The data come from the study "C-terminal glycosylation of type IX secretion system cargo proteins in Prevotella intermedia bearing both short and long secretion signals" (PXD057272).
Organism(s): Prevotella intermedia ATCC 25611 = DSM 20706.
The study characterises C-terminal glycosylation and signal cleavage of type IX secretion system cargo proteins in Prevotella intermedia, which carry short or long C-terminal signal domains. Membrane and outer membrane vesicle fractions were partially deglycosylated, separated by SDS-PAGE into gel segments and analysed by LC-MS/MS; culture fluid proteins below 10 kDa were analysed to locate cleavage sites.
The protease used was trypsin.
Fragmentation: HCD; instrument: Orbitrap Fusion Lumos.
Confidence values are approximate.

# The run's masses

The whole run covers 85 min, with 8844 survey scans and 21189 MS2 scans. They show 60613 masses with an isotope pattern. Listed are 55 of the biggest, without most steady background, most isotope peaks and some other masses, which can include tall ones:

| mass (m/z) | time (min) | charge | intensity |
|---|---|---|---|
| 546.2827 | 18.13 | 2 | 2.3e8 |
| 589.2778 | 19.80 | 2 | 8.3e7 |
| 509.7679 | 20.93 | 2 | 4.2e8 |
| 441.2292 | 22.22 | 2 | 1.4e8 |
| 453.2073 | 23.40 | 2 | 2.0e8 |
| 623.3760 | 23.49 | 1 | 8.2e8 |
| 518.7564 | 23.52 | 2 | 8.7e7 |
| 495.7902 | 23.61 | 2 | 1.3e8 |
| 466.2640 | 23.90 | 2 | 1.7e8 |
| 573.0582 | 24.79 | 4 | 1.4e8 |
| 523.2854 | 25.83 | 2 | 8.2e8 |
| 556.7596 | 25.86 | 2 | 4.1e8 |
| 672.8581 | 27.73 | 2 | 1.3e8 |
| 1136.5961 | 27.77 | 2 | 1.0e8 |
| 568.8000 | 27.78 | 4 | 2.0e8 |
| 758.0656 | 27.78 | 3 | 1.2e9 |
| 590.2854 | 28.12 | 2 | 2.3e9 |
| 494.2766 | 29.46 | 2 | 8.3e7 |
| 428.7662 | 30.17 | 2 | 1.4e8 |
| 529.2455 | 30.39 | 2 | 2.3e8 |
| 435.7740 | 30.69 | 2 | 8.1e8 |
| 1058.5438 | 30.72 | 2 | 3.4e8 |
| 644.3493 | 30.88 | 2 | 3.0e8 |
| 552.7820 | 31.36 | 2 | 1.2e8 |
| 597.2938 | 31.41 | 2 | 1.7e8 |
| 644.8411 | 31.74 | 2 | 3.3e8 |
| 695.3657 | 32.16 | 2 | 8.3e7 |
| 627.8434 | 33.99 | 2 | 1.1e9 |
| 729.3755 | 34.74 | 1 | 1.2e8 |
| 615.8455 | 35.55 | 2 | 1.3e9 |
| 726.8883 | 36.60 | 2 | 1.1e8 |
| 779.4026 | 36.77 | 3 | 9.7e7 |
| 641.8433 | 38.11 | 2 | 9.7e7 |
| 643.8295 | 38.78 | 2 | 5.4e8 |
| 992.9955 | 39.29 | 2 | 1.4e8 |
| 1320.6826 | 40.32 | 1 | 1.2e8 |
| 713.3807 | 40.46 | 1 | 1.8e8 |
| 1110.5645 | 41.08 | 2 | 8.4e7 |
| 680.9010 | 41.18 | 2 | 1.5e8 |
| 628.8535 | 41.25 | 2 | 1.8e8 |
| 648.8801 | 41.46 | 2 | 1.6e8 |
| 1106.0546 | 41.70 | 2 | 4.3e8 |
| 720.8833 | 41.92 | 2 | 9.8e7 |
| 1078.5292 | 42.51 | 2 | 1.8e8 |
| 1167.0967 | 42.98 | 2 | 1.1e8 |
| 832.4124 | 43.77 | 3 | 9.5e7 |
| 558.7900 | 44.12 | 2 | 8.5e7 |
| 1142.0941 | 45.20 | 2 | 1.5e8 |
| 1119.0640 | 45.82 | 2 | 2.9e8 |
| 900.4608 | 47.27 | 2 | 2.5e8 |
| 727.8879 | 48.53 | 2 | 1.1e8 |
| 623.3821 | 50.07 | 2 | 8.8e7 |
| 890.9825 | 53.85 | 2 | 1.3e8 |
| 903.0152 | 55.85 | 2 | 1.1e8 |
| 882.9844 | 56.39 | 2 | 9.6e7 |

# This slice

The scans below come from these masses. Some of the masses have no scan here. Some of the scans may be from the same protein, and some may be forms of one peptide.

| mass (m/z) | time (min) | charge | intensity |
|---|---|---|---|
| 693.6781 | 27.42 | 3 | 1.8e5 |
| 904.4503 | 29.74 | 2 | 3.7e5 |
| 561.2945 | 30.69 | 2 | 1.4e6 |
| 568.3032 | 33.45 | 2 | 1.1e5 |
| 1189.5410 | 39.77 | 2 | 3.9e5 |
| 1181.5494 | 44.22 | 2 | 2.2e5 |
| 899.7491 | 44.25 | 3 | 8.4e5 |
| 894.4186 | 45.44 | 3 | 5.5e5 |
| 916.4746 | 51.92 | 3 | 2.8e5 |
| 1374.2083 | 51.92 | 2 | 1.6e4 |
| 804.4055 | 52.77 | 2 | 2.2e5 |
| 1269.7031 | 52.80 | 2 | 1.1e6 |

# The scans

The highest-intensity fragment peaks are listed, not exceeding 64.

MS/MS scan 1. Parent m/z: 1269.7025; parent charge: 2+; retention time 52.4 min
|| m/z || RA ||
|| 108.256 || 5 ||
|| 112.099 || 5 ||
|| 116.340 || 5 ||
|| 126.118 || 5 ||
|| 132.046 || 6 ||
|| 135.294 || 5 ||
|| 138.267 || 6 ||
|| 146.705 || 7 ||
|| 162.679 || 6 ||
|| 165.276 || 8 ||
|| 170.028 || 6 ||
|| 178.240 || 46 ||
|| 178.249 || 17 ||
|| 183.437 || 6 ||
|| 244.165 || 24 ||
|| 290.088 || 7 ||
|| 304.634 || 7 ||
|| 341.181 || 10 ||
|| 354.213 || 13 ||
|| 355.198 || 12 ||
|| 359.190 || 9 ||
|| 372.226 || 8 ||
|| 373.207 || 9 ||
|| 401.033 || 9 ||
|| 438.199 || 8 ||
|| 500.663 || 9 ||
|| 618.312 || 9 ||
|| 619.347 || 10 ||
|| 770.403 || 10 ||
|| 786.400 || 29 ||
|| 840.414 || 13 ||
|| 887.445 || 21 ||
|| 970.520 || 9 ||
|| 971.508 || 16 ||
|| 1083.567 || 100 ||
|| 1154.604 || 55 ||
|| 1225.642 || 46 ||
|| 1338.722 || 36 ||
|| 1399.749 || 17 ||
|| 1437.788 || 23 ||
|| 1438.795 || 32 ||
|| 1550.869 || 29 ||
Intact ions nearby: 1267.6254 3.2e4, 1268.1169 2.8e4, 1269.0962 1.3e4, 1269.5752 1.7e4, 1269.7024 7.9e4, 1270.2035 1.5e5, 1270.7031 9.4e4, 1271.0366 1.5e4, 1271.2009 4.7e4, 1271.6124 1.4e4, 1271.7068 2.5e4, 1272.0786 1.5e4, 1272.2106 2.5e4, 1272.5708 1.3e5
Best candidate: AVSTLTNTSLLVIAAPVTEGEVQPK, 0.90
Marked peaks:
m/z 244.165: y2
m/z 341.181: b4-H2O
m/z 354.213: y3-H2O
m/z 355.198: y3-NH3
m/z 359.190: b4
m/z 372.226: y3
m/z 770.403: b8-H2O
m/z 786.400: y7
m/z 887.445: y8
m/z 970.520: b10-H2O
m/z 971.508: b10-NH3
m/z 1083.567: y10
m/z 1154.604: y11
m/z 1225.642: y12
m/z 1338.722: y13
m/z 1437.788: y14
m/z 1438.795: b15-NH3
m/z 1550.869: y15

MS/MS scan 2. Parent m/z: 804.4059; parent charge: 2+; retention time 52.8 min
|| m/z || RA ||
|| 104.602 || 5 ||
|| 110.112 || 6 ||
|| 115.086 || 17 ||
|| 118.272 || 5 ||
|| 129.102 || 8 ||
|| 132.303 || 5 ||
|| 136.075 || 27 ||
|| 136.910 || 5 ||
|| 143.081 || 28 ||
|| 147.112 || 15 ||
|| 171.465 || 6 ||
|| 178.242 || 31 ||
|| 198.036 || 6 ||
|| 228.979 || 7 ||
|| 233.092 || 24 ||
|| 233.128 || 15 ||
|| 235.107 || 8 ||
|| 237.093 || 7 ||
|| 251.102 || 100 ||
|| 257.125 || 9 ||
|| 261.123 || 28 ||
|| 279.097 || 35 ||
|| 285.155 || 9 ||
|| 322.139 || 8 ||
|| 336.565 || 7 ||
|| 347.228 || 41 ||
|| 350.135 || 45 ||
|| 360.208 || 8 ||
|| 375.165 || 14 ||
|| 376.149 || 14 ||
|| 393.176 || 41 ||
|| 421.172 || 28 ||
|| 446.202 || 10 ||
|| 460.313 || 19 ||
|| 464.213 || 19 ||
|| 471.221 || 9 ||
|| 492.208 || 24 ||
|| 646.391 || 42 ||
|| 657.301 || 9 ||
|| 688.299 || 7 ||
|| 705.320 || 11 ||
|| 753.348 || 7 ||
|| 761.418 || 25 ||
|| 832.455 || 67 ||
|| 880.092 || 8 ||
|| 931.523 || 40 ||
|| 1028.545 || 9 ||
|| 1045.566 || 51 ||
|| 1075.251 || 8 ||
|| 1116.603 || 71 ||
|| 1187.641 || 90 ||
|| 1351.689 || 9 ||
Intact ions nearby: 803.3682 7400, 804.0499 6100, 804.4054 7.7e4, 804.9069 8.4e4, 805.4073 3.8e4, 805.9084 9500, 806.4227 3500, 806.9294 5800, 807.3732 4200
Best candidate: AADYAANVADWISLK, 0.99
Marked peaks:
m/z 115.086: a2
m/z 129.102: y1-H2O
m/z 136.075: imm Y
m/z 143.081: b2
m/z 147.112: y1
m/z 235.107: YA internal
m/z 251.102: DY-CO internal
m/z 257.125: AAN internal
m/z 279.097: DY internal
m/z 285.155: ANV internal
m/z 347.228: y3
m/z 350.135: ADY internal
m/z 393.176: a4
m/z 421.172: b4
m/z 460.313: y4
m/z 464.213: a5
m/z 492.208: b5
m/z 646.391: y5
m/z 761.418: y6
m/z 832.455: y7
m/z 931.523: y8
m/z 1028.545: y9-NH3
m/z 1045.566: y9
m/z 1116.603: y10
m/z 1187.641: y11

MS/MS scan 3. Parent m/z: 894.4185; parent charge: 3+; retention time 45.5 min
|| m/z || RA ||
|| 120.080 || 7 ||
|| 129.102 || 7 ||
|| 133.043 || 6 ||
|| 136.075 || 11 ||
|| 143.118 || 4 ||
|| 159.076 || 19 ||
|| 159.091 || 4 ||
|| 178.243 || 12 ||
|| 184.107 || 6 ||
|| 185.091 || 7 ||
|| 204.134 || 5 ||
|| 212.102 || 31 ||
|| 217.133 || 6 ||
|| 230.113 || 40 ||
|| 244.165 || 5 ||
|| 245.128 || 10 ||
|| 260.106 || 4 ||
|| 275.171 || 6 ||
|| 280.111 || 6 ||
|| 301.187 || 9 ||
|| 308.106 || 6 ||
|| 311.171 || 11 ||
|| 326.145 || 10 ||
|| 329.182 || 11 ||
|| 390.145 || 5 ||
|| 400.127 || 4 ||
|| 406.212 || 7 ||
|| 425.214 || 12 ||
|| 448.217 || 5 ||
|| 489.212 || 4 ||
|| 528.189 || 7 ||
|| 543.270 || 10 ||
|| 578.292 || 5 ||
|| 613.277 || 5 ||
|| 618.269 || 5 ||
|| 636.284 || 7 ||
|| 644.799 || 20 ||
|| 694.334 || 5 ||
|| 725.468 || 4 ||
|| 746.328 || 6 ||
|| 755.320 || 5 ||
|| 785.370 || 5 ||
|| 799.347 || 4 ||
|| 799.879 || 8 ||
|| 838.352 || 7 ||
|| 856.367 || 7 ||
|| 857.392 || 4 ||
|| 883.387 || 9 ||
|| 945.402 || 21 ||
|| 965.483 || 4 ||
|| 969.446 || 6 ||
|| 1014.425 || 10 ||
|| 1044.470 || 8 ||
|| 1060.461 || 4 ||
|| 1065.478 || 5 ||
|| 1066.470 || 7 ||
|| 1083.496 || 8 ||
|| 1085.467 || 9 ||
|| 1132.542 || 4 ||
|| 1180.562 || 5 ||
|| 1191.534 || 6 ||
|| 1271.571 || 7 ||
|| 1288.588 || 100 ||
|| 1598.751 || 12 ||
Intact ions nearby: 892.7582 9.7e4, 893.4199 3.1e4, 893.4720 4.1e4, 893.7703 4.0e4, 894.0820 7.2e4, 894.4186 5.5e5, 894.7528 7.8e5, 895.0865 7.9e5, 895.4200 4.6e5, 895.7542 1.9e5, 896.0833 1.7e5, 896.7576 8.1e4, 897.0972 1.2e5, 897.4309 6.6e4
Best candidate: TGAVC[Carbamidomethyl]FYGINPNVPFVC[Carbamidomethyl]NQHMAGK, 0.99
Marked peaks:
m/z 120.080: imm F
m/z 129.102: y1-H2O
m/z 133.043: imm C(cam)
m/z 136.075: imm Y
m/z 159.076: b2
m/z 204.134: y2
m/z 212.102: b3-H2O
m/z 217.133: PF-CO internal
m/z 230.113: b3
m/z 245.128: PF internal
m/z 260.106: VC[Carbamidomethyl] internal
m/z 275.171: y3
m/z 280.111: C[Carbamidomethyl]F-CO internal
m/z 301.187: a4
m/z 308.106: C[Carbamidomethyl]F internal
m/z 311.171: b4-H2O
m/z 326.145: NPN internal
m/z 329.182: b4
m/z 406.212: y4
m/z 425.214: NPNV internal
m/z 448.217: YGIN internal
m/z 489.212: b5
m/z 528.189: C[Carbamidomethyl]FYG internal
m/z 543.270: y5
m/z 618.269: b6-H2O
m/z 636.284: b6
m/z 644.799: y11(2+)
m/z 694.334: y12(2+)
m/z 746.328: PFVC[Carbamidomethyl]NQ internal
m/z 785.370: y7
m/z 799.347: b7
m/z 799.879: y14(2+)
m/z 838.352: b8-H2O
m/z 856.367: b8
m/z 945.402: y8
m/z 969.446: b9
m/z 1044.470: y9
m/z 1065.478: b10-H2O
m/z 1066.470: b10-NH3
m/z 1083.496: b10
m/z 1191.534: y10
m/z 1271.571: y11-NH3
m/z 1288.588: y11
m/z 1598.751: y14

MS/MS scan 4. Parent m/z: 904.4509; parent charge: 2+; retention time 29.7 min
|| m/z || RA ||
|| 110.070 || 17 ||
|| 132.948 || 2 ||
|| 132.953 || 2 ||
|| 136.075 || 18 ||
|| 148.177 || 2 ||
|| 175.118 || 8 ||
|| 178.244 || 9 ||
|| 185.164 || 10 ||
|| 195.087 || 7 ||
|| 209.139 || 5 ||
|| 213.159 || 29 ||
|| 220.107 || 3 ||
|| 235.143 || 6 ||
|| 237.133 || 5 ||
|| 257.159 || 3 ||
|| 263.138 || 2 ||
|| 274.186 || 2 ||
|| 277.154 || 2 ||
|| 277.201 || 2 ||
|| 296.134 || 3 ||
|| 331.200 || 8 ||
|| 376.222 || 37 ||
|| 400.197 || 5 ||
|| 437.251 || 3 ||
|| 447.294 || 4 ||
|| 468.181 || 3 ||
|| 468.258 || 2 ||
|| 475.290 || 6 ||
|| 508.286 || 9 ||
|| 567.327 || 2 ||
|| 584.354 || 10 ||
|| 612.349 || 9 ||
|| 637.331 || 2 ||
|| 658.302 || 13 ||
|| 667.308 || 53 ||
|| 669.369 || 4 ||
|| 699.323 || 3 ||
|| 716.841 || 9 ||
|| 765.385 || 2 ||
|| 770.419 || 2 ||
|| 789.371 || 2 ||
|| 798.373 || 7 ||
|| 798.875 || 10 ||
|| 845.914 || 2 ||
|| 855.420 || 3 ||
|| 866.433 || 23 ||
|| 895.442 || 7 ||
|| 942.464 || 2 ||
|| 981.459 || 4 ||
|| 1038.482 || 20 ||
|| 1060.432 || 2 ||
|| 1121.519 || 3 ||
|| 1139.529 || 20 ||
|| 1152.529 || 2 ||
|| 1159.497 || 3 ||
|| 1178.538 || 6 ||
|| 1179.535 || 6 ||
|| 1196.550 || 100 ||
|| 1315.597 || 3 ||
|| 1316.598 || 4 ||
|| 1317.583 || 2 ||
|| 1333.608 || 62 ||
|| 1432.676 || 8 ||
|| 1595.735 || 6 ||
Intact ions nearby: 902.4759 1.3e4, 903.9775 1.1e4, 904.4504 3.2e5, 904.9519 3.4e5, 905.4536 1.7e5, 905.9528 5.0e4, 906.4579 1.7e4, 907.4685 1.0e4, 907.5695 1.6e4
Best candidate: VLYVHGTGDTQEAYVR, 0.99
Marked peaks:
m/z 110.070: imm H
m/z 136.075: imm Y
m/z 175.118: y1
m/z 185.164: a2
m/z 195.087: HG internal
m/z 209.139: VH-CO internal
m/z 213.159: b2
m/z 235.143: YV-CO internal
m/z 237.133: VH internal
m/z 257.159: y2-NH3
m/z 263.138: YV internal
m/z 274.186: y2
m/z 277.154: LY internal
m/z 296.134: HGT internal
m/z 376.222: b3
m/z 400.197: YVH internal
m/z 437.251: y3
m/z 447.294: a4
m/z 475.290: b4
m/z 508.286: y4
m/z 584.354: a5
m/z 612.349: b5
m/z 637.331: y5
m/z 658.302: y12-H2O(2+)
m/z 667.308: y12(2+)
m/z 669.369: b6
m/z 716.841: y13(2+)
m/z 765.385: y6
m/z 770.419: b7
m/z 789.371: y14-H2O(2+)
m/z 798.373: y14(2+)
m/z 798.875: y14(2+) iso1
m/z 845.914: y15-H2O(2+)
m/z 866.433: y7
m/z 895.442: prec-H2O(2+)
m/z 942.464: b9
m/z 981.459: y8
m/z 1038.482: y9
m/z 1121.519: y10-H2O
m/z 1139.529: y10
m/z 1178.538: y11-H2O
m/z 1179.535: y11-H2O iso1
m/z 1196.550: y11
m/z 1315.597: y12-H2O
m/z 1316.598: y12-H2O iso1
m/z 1333.608: y12
m/z 1432.676: y13
m/z 1595.735: y14

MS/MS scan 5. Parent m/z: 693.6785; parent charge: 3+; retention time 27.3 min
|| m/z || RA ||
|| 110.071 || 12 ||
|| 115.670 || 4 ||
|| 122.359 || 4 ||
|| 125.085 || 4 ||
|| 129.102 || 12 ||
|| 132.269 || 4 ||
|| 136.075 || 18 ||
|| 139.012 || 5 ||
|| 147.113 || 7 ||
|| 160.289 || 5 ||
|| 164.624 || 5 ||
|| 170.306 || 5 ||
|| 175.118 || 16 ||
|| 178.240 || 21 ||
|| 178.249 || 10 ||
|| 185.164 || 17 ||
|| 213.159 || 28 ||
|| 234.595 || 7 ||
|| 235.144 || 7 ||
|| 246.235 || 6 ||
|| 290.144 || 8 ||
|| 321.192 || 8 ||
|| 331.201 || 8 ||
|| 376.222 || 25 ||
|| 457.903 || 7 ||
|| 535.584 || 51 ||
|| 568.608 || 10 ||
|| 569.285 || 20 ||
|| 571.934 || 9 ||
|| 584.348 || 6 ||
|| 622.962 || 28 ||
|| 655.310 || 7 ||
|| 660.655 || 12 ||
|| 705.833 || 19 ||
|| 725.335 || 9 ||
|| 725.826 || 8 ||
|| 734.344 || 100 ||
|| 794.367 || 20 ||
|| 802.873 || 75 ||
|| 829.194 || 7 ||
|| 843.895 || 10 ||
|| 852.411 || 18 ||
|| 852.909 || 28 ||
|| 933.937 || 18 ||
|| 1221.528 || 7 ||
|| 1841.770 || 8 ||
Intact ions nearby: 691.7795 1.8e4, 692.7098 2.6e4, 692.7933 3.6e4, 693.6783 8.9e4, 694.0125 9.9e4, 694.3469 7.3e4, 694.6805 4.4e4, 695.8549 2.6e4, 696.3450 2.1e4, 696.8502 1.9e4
Compared with scan 4, this peptide measures about 271.13 Da heavier. Shared peaks include that scan's b2, b3 and y1. Moved by the same mass, divided by the ion's charge: that scan's y12(2+) to 802.873 (y14(2+) here), y13(2+) to 852.411 (y15(2+) here), y14(2+) to 933.937 (y16(2+) here).
Best candidate: VLYVHGTGDTQEAYVRDR, 0.99
Marked peaks:
m/z 110.071: imm H
m/z 136.075: imm Y
m/z 175.118: y1
m/z 185.164: a2
m/z 213.159: b2
m/z 290.144: y2
m/z 376.222: b3
m/z 568.608: y15(3+)
m/z 569.285: y9(2+)
m/z 622.962: y16(3+)
m/z 655.310: y11(2+)
m/z 660.655: y17(3+)
m/z 705.833: y12(2+)
m/z 725.335: y13-H2O(2+)
m/z 725.826: y13-NH3(2+)
m/z 734.344: y13(2+)
m/z 794.367: y14-NH3(2+)
m/z 802.873: y14(2+)
m/z 843.895: y15-NH3(2+)
m/z 852.411: y15(2+)
m/z 852.909: y15(2+) iso1
m/z 933.937: y16(2+)

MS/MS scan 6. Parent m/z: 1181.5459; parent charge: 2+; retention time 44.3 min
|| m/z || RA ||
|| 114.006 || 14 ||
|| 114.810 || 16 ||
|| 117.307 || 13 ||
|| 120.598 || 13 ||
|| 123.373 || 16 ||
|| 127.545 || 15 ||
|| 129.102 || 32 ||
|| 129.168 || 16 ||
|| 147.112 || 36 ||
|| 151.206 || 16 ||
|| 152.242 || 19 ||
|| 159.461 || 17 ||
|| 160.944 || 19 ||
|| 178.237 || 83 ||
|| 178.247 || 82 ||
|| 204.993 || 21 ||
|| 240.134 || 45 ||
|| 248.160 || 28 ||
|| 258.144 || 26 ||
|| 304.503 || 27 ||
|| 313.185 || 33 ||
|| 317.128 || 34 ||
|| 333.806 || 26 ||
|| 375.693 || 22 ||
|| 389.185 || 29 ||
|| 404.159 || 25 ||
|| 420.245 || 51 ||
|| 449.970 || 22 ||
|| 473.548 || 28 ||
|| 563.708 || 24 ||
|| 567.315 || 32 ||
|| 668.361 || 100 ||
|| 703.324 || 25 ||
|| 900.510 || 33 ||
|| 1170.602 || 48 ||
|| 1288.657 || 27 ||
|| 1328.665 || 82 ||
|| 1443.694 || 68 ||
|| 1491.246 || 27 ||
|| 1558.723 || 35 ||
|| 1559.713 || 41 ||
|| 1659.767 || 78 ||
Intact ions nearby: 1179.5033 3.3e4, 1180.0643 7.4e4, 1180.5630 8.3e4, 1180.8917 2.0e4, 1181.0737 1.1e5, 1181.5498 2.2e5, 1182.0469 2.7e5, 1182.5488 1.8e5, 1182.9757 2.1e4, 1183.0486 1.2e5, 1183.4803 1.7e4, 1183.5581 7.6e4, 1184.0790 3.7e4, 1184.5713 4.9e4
Best candidate: LSGMQWTDN[Deamidated]GTTTNSVTFTATK, 0.99
Marked peaks:
m/z 129.102: y1-H2O
m/z 147.112: y1
m/z 240.134: b3-H2O
m/z 248.160: y2
m/z 258.144: b3
m/z 317.128: GMQ internal
m/z 389.185: b4
m/z 404.159: SGMQ internal
m/z 420.245: y4
m/z 567.315: y5
m/z 668.361: y6
m/z 703.324: b6
m/z 1170.602: y11
m/z 1328.665: y13
m/z 1443.694: y14
m/z 1558.723: y15
m/z 1559.713: y15 iso1
m/z 1659.767: y16

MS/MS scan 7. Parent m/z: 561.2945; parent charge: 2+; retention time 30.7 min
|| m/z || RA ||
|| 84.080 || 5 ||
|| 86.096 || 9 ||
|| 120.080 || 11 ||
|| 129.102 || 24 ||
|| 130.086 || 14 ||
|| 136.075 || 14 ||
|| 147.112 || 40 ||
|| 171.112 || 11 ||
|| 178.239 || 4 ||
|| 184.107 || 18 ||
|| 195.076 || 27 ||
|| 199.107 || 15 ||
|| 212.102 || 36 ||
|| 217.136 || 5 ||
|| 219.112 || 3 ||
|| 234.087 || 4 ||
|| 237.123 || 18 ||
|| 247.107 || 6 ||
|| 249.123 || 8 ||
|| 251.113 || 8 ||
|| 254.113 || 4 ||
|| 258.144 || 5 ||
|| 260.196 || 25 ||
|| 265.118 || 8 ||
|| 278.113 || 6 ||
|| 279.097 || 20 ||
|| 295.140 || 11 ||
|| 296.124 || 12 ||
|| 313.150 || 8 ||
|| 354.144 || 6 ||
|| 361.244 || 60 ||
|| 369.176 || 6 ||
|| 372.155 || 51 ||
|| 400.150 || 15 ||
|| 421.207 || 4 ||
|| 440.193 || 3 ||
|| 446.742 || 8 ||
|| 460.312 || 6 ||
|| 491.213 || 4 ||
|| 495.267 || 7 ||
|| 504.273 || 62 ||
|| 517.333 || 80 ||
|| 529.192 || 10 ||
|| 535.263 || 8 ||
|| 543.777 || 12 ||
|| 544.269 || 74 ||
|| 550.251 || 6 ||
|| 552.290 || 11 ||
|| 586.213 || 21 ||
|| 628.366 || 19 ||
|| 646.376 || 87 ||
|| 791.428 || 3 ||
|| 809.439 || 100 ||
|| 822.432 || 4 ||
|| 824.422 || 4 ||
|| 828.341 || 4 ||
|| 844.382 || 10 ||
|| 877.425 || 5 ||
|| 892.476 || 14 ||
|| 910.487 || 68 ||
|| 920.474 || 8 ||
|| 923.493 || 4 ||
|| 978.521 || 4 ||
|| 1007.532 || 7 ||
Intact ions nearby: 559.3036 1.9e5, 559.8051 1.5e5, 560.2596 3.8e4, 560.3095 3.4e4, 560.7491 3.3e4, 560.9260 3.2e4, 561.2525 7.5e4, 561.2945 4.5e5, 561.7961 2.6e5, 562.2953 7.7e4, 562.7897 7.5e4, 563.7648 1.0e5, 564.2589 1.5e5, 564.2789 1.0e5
Best candidate: NPTYEGVTLK, 0.99
Marked peaks:
m/z 84.080: imm K-NH3
m/z 86.096: imm L/I
m/z 129.102: y1-H2O
m/z 130.086: y1-NH3
m/z 136.075: imm Y
m/z 147.112: y1
m/z 171.112: PT-CO internal
m/z 184.107: a2
m/z 195.076: b2-NH3
m/z 199.107: PT internal
m/z 212.102: b2
m/z 237.123: TY-CO internal
m/z 247.107: TY-H2O internal
m/z 258.144: GVT internal
m/z 260.196: y2
m/z 265.118: TY internal
m/z 295.140: b3-H2O
m/z 296.124: b3-NH3
m/z 313.150: b3
m/z 361.244: y3
m/z 446.742: y8-H2O(2+)
m/z 460.312: y4
m/z 491.213: PTYE internal
m/z 495.267: y9-H2O(2+)
m/z 504.273: y9(2+)
m/z 517.333: y5
m/z 552.290: prec-H2O(2+)
m/z 628.366: y6-H2O
m/z 646.376: y6
m/z 791.428: y7-H2O
m/z 809.439: y7
m/z 844.382: b8-H2O
m/z 892.476: y8-H2O
m/z 910.487: y8
m/z 1007.532: y9

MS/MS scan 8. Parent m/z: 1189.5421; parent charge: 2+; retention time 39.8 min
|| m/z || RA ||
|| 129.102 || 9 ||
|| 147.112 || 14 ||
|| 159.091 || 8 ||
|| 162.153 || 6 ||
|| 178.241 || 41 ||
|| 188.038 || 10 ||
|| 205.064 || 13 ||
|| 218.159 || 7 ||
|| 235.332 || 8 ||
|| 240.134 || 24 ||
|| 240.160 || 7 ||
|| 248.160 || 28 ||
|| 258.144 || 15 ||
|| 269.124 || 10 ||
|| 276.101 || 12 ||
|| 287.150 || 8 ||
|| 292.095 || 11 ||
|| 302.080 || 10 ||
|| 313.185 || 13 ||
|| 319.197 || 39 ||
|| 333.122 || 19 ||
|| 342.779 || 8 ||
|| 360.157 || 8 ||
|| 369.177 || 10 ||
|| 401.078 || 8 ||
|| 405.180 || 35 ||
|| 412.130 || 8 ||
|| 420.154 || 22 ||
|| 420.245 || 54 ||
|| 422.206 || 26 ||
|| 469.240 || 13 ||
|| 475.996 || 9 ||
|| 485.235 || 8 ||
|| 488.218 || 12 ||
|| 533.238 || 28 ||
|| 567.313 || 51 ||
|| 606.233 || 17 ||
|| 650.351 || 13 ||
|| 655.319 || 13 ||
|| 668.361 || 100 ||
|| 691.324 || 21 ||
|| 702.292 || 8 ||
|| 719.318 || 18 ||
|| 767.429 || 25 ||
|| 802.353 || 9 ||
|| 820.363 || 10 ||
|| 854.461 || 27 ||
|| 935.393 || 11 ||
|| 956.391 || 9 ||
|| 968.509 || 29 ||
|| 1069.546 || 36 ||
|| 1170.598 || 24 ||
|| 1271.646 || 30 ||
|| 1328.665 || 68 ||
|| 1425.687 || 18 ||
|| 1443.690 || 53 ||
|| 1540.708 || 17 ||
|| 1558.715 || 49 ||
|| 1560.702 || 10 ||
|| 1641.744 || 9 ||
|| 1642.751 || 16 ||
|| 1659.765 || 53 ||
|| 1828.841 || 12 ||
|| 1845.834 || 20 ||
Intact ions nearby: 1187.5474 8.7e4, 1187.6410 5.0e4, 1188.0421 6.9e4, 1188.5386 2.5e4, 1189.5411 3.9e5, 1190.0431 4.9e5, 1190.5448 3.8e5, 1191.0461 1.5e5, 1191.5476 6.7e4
Relative to scan 6, the neutral mass is about 15.99 Da heavier. The peaks in common include scan 6's y4, y5, y6, y11, y13, y14, y15 and y16. Moved by the same mass: that scan's b4 to 405.180, b6 to 719.318.
Best candidate: LSGM[Oxidation]QWTDN[Deamidated]GTTTNSVTFTATK, 0.99
Marked peaks:
m/z 129.102: y1-H2O
m/z 147.112: y1
m/z 159.091: imm W
m/z 205.064: GM[Oxidation] internal
m/z 240.134: b3-H2O
m/z 248.160: y2
m/z 258.144: b3
m/z 276.101: M[Oxidation]Q internal
m/z 292.095: SGM[Oxidation] internal
m/z 319.197: y3
m/z 333.122: GM[Oxidation]Q internal
m/z 405.180: b4
m/z 420.154: SGM[Oxidation]Q internal
m/z 420.245: y4
m/z 469.240: b5-CH4SO
m/z 533.238: b5
m/z 567.313: y5
m/z 650.351: y6-H2O
m/z 655.319: b6-CH4SO
m/z 668.361: y6
m/z 691.324: a6
m/z 702.292: b6-NH3
m/z 719.318: b6
m/z 767.429: y7
m/z 802.353: b7-H2O
m/z 820.363: b7
m/z 854.461: y8
m/z 935.393: b8
m/z 968.509: y9
m/z 1069.546: y10
m/z 1170.598: y11
m/z 1271.646: y12
m/z 1328.665: y13
m/z 1425.687: y14-H2O
m/z 1443.690: y14
m/z 1540.708: y15-H2O
m/z 1558.715: y15
m/z 1641.744: y16-H2O
m/z 1642.751: y16-NH3
m/z 1659.765: y16
m/z 1845.834: y17

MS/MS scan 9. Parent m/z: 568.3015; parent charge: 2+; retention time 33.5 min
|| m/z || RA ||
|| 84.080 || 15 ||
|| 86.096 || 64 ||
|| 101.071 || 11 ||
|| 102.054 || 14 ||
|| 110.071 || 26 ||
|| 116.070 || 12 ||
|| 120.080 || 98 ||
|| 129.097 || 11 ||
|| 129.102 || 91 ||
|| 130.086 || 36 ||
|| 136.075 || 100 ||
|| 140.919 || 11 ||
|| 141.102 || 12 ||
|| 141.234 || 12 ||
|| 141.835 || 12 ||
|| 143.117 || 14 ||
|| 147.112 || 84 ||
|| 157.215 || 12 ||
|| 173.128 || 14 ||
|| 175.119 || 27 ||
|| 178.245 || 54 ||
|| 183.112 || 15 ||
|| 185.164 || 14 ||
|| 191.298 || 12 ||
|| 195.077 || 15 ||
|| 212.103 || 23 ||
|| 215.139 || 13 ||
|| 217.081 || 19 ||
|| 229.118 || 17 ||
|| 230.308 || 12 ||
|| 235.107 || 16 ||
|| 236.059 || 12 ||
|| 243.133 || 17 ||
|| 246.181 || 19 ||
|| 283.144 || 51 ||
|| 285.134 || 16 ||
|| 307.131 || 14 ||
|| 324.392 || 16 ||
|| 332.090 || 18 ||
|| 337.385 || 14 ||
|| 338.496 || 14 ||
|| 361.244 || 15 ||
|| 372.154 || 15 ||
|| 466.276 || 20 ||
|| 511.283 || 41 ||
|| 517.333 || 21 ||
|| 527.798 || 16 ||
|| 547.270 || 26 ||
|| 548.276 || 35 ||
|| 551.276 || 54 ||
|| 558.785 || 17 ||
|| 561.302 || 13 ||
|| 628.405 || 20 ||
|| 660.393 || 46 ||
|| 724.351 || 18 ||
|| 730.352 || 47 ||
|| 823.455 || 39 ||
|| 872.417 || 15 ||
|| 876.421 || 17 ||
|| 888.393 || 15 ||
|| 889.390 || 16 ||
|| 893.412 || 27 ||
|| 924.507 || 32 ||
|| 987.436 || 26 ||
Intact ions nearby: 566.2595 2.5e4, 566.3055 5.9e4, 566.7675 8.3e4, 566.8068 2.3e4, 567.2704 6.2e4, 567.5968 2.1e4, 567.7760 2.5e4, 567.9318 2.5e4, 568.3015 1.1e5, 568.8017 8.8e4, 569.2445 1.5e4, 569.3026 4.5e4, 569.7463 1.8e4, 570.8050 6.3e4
Compared with scan 7, the neutral mass is about 14.01 Da heavier. The peaks in common include scan 7's b2, y1, y3 and y5. Moved by the same mass, divided by the ion's charge: scan 7's y6 to 660.393, y7 to 823.455, y8 to 924.507, y9(2+) to 511.283.
Best candidate: NPTYE[Methyl]GVTLK, 0.90
Marked peaks:
m/z 84.080: imm K-NH3
m/z 86.096: imm L/I
m/z 129.102: y1-H2O
m/z 130.086: y1-NH3
m/z 136.075: imm Y
m/z 147.112: y1
m/z 195.077: b2-NH3
m/z 212.103: b2
m/z 361.244: y3
m/z 511.283: y9(2+)
m/z 517.333: y5
m/z 660.393: y6
m/z 823.455: y7
m/z 876.421: b8
m/z 924.507: y8

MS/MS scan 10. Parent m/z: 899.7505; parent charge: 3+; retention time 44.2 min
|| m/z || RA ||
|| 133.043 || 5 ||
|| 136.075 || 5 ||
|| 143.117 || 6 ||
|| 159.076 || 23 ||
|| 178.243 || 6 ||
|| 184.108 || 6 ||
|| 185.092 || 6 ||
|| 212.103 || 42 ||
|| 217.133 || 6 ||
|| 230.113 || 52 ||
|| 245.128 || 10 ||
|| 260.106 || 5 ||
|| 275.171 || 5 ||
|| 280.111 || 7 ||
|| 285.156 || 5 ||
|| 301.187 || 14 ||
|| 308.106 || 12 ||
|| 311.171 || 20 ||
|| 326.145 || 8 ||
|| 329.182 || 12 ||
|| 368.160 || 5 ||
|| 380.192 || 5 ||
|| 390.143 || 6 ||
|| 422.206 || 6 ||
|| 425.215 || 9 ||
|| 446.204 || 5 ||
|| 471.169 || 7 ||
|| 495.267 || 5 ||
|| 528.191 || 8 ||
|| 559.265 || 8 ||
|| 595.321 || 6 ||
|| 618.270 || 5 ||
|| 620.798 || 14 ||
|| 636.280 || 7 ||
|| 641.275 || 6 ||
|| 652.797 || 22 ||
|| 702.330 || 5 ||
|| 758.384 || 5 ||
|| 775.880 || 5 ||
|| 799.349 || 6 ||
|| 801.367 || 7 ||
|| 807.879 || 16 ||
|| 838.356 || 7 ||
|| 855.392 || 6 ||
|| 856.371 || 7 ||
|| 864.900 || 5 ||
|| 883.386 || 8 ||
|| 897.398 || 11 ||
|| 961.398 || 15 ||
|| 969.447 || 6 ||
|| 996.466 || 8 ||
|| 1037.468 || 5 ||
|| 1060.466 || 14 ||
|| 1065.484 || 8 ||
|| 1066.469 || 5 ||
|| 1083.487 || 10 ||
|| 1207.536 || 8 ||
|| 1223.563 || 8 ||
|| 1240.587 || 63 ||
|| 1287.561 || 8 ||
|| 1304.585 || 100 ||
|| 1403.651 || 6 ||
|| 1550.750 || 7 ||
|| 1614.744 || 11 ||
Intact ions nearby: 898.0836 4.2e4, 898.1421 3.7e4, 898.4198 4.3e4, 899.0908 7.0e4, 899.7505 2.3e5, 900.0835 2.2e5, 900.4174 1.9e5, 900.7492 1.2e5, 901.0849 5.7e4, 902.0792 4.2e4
Against scan 3, the neutral mass is about 16.00 Da heavier. Shared peaks include that scan's b3, b4, b6, b7, b8, b9, b10 and y3. Moved by the same mass: scan 3's y4 to 422.206, y5 to 559.265, y7 to 801.367, y8 to 961.398, y9 to 1060.466.
Best candidate: TGAVC[Carbamidomethyl]FYGINPNVPFVC[Carbamidomethyl]NQHM[Oxidation]AGK, 0.99
Marked peaks:
m/z 133.043: imm C(cam)
m/z 136.075: imm Y
m/z 159.076: b2
m/z 212.103: b3-H2O
m/z 217.133: PF-CO internal
m/z 230.113: b3
m/z 245.128: PF internal
m/z 260.106: VC[Carbamidomethyl] internal
m/z 275.171: y3
m/z 280.111: C[Carbamidomethyl]F-CO internal
m/z 285.156: GIN internal
m/z 301.187: a4
m/z 308.106: C[Carbamidomethyl]F internal
m/z 311.171: b4-H2O
m/z 326.145: NPN internal
m/z 329.182: b4
m/z 368.160: FYG internal
m/z 422.206: y4
m/z 425.215: NPNV internal
m/z 471.169: C[Carbamidomethyl]FY internal
m/z 495.267: y5-CH4SO
m/z 528.191: C[Carbamidomethyl]FYG internal
m/z 559.265: y5
m/z 618.270: b6-H2O
m/z 620.798: y11-CH4SO(2+)
m/z 636.280: b6
m/z 652.797: y11(2+)
m/z 702.330: y12(2+)
m/z 775.880: y14-CH4SO(2+)
m/z 799.349: b7
m/z 801.367: y7
m/z 807.879: y14(2+)
m/z 838.356: b8-H2O
m/z 856.371: b8
m/z 864.900: y15(2+)
m/z 897.398: y8-CH4SO
m/z 961.398: y8
m/z 969.447: b9
m/z 996.466: y9-CH4SO
m/z 1060.466: y9
m/z 1065.484: b10-H2O
m/z 1066.469: b10-NH3
m/z 1083.487: b10
m/z 1207.536: y10
m/z 1240.587: y11-CH4SO
m/z 1287.561: y11-NH3
m/z 1304.585: y11
m/z 1403.651: y12
m/z 1550.750: y14-CH4SO
m/z 1614.744: y14

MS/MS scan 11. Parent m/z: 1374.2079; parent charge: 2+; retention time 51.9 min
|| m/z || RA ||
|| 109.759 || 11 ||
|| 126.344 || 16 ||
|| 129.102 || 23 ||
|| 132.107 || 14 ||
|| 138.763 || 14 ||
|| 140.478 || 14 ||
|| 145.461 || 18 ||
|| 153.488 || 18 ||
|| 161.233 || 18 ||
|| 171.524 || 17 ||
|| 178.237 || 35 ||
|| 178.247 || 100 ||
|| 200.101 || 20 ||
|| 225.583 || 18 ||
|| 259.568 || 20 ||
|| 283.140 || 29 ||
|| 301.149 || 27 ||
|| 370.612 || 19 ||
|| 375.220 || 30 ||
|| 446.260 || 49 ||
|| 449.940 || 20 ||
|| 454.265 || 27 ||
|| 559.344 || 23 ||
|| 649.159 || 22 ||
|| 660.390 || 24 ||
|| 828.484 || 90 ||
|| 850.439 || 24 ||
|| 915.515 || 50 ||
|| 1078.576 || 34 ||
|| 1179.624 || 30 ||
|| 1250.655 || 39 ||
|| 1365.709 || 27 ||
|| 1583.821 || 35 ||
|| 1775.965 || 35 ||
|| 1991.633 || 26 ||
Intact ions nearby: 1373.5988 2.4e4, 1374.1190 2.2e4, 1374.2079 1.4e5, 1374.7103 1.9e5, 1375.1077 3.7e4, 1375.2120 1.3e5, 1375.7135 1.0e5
Best candidate: AQTVSSADKLYSFVATYSPATLALDK, 0.90
Marked peaks:
m/z 129.102: y1-H2O
m/z 200.101: b2
m/z 283.140: b3-H2O
m/z 301.149: b3
m/z 375.220: y3
m/z 446.260: y4
m/z 454.265: PATLA internal
m/z 559.344: y5
m/z 660.390: y6
m/z 828.484: y8
m/z 915.515: y9
m/z 1078.576: y10
m/z 1179.624: y11
m/z 1250.655: y12
m/z 1365.709: prec-NH3(2+)
m/z 1583.821: y15

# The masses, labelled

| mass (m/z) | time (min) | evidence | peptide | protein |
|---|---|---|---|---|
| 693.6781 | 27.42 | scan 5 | VLYVHGTGDTQEAYVRDR | Uncharacterized protein (A0A2M8TRF0) |
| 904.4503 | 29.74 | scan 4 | VLYVHGTGDTQEAYVR | Uncharacterized protein (A0A2M8TRF0) |
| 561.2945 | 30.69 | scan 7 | NPTYEGVTLK | Uncharacterized protein (A0A2M8TRF0) |
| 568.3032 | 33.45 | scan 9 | NPTYE[Methyl]GVTLK | Uncharacterized protein (A0A2M8TRF0) |
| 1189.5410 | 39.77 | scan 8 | LSGM[Oxidation]QWTDN[Deamidated]GTTTNSVTFTATK | Uncharacterized protein (A0A2M8TRF0) |
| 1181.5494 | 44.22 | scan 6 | LSGMQWTDN[Deamidated]GTTTNSVTFTATK | Uncharacterized protein (A0A2M8TRF0) |
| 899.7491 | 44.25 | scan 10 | TGAVC[Carbamidomethyl]FYGINPNVPFVC[Carbamidomethyl]NQHM[Oxidation]AGK | Uncharacterized protein (A0A2M8TRF0) |
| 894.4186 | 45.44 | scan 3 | TGAVC[Carbamidomethyl]FYGINPNVPFVC[Carbamidomethyl]NQHMAGK | Uncharacterized protein (A0A2M8TRF0) |
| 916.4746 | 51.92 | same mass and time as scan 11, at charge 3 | AQTVSSADKLYSFVATYSPATLALDK | a variant or close relative of Uncharacterized protein (A0A2M8TRF0) |
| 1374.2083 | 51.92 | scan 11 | AQTVSSADKLYSFVATYSPATLALDK | a variant or close relative of Uncharacterized protein (A0A2M8TRF0) |
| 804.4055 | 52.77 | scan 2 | AADYAANVADWISLK | Uncharacterized protein (A0A2M8TRF0) |
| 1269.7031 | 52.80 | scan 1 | AVSTLTNTSLLVIAAPVTEGEVQPK | Uncharacterized protein (A0A2M8TRF0) |

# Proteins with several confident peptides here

- Scans 1, 2, 3, 4, 5, 6, 7, 8, 9, 10 and 11: 8 peptides of Uncharacterized protein (CTM58_12535, A0A2M8TRF0) or of its close relatives.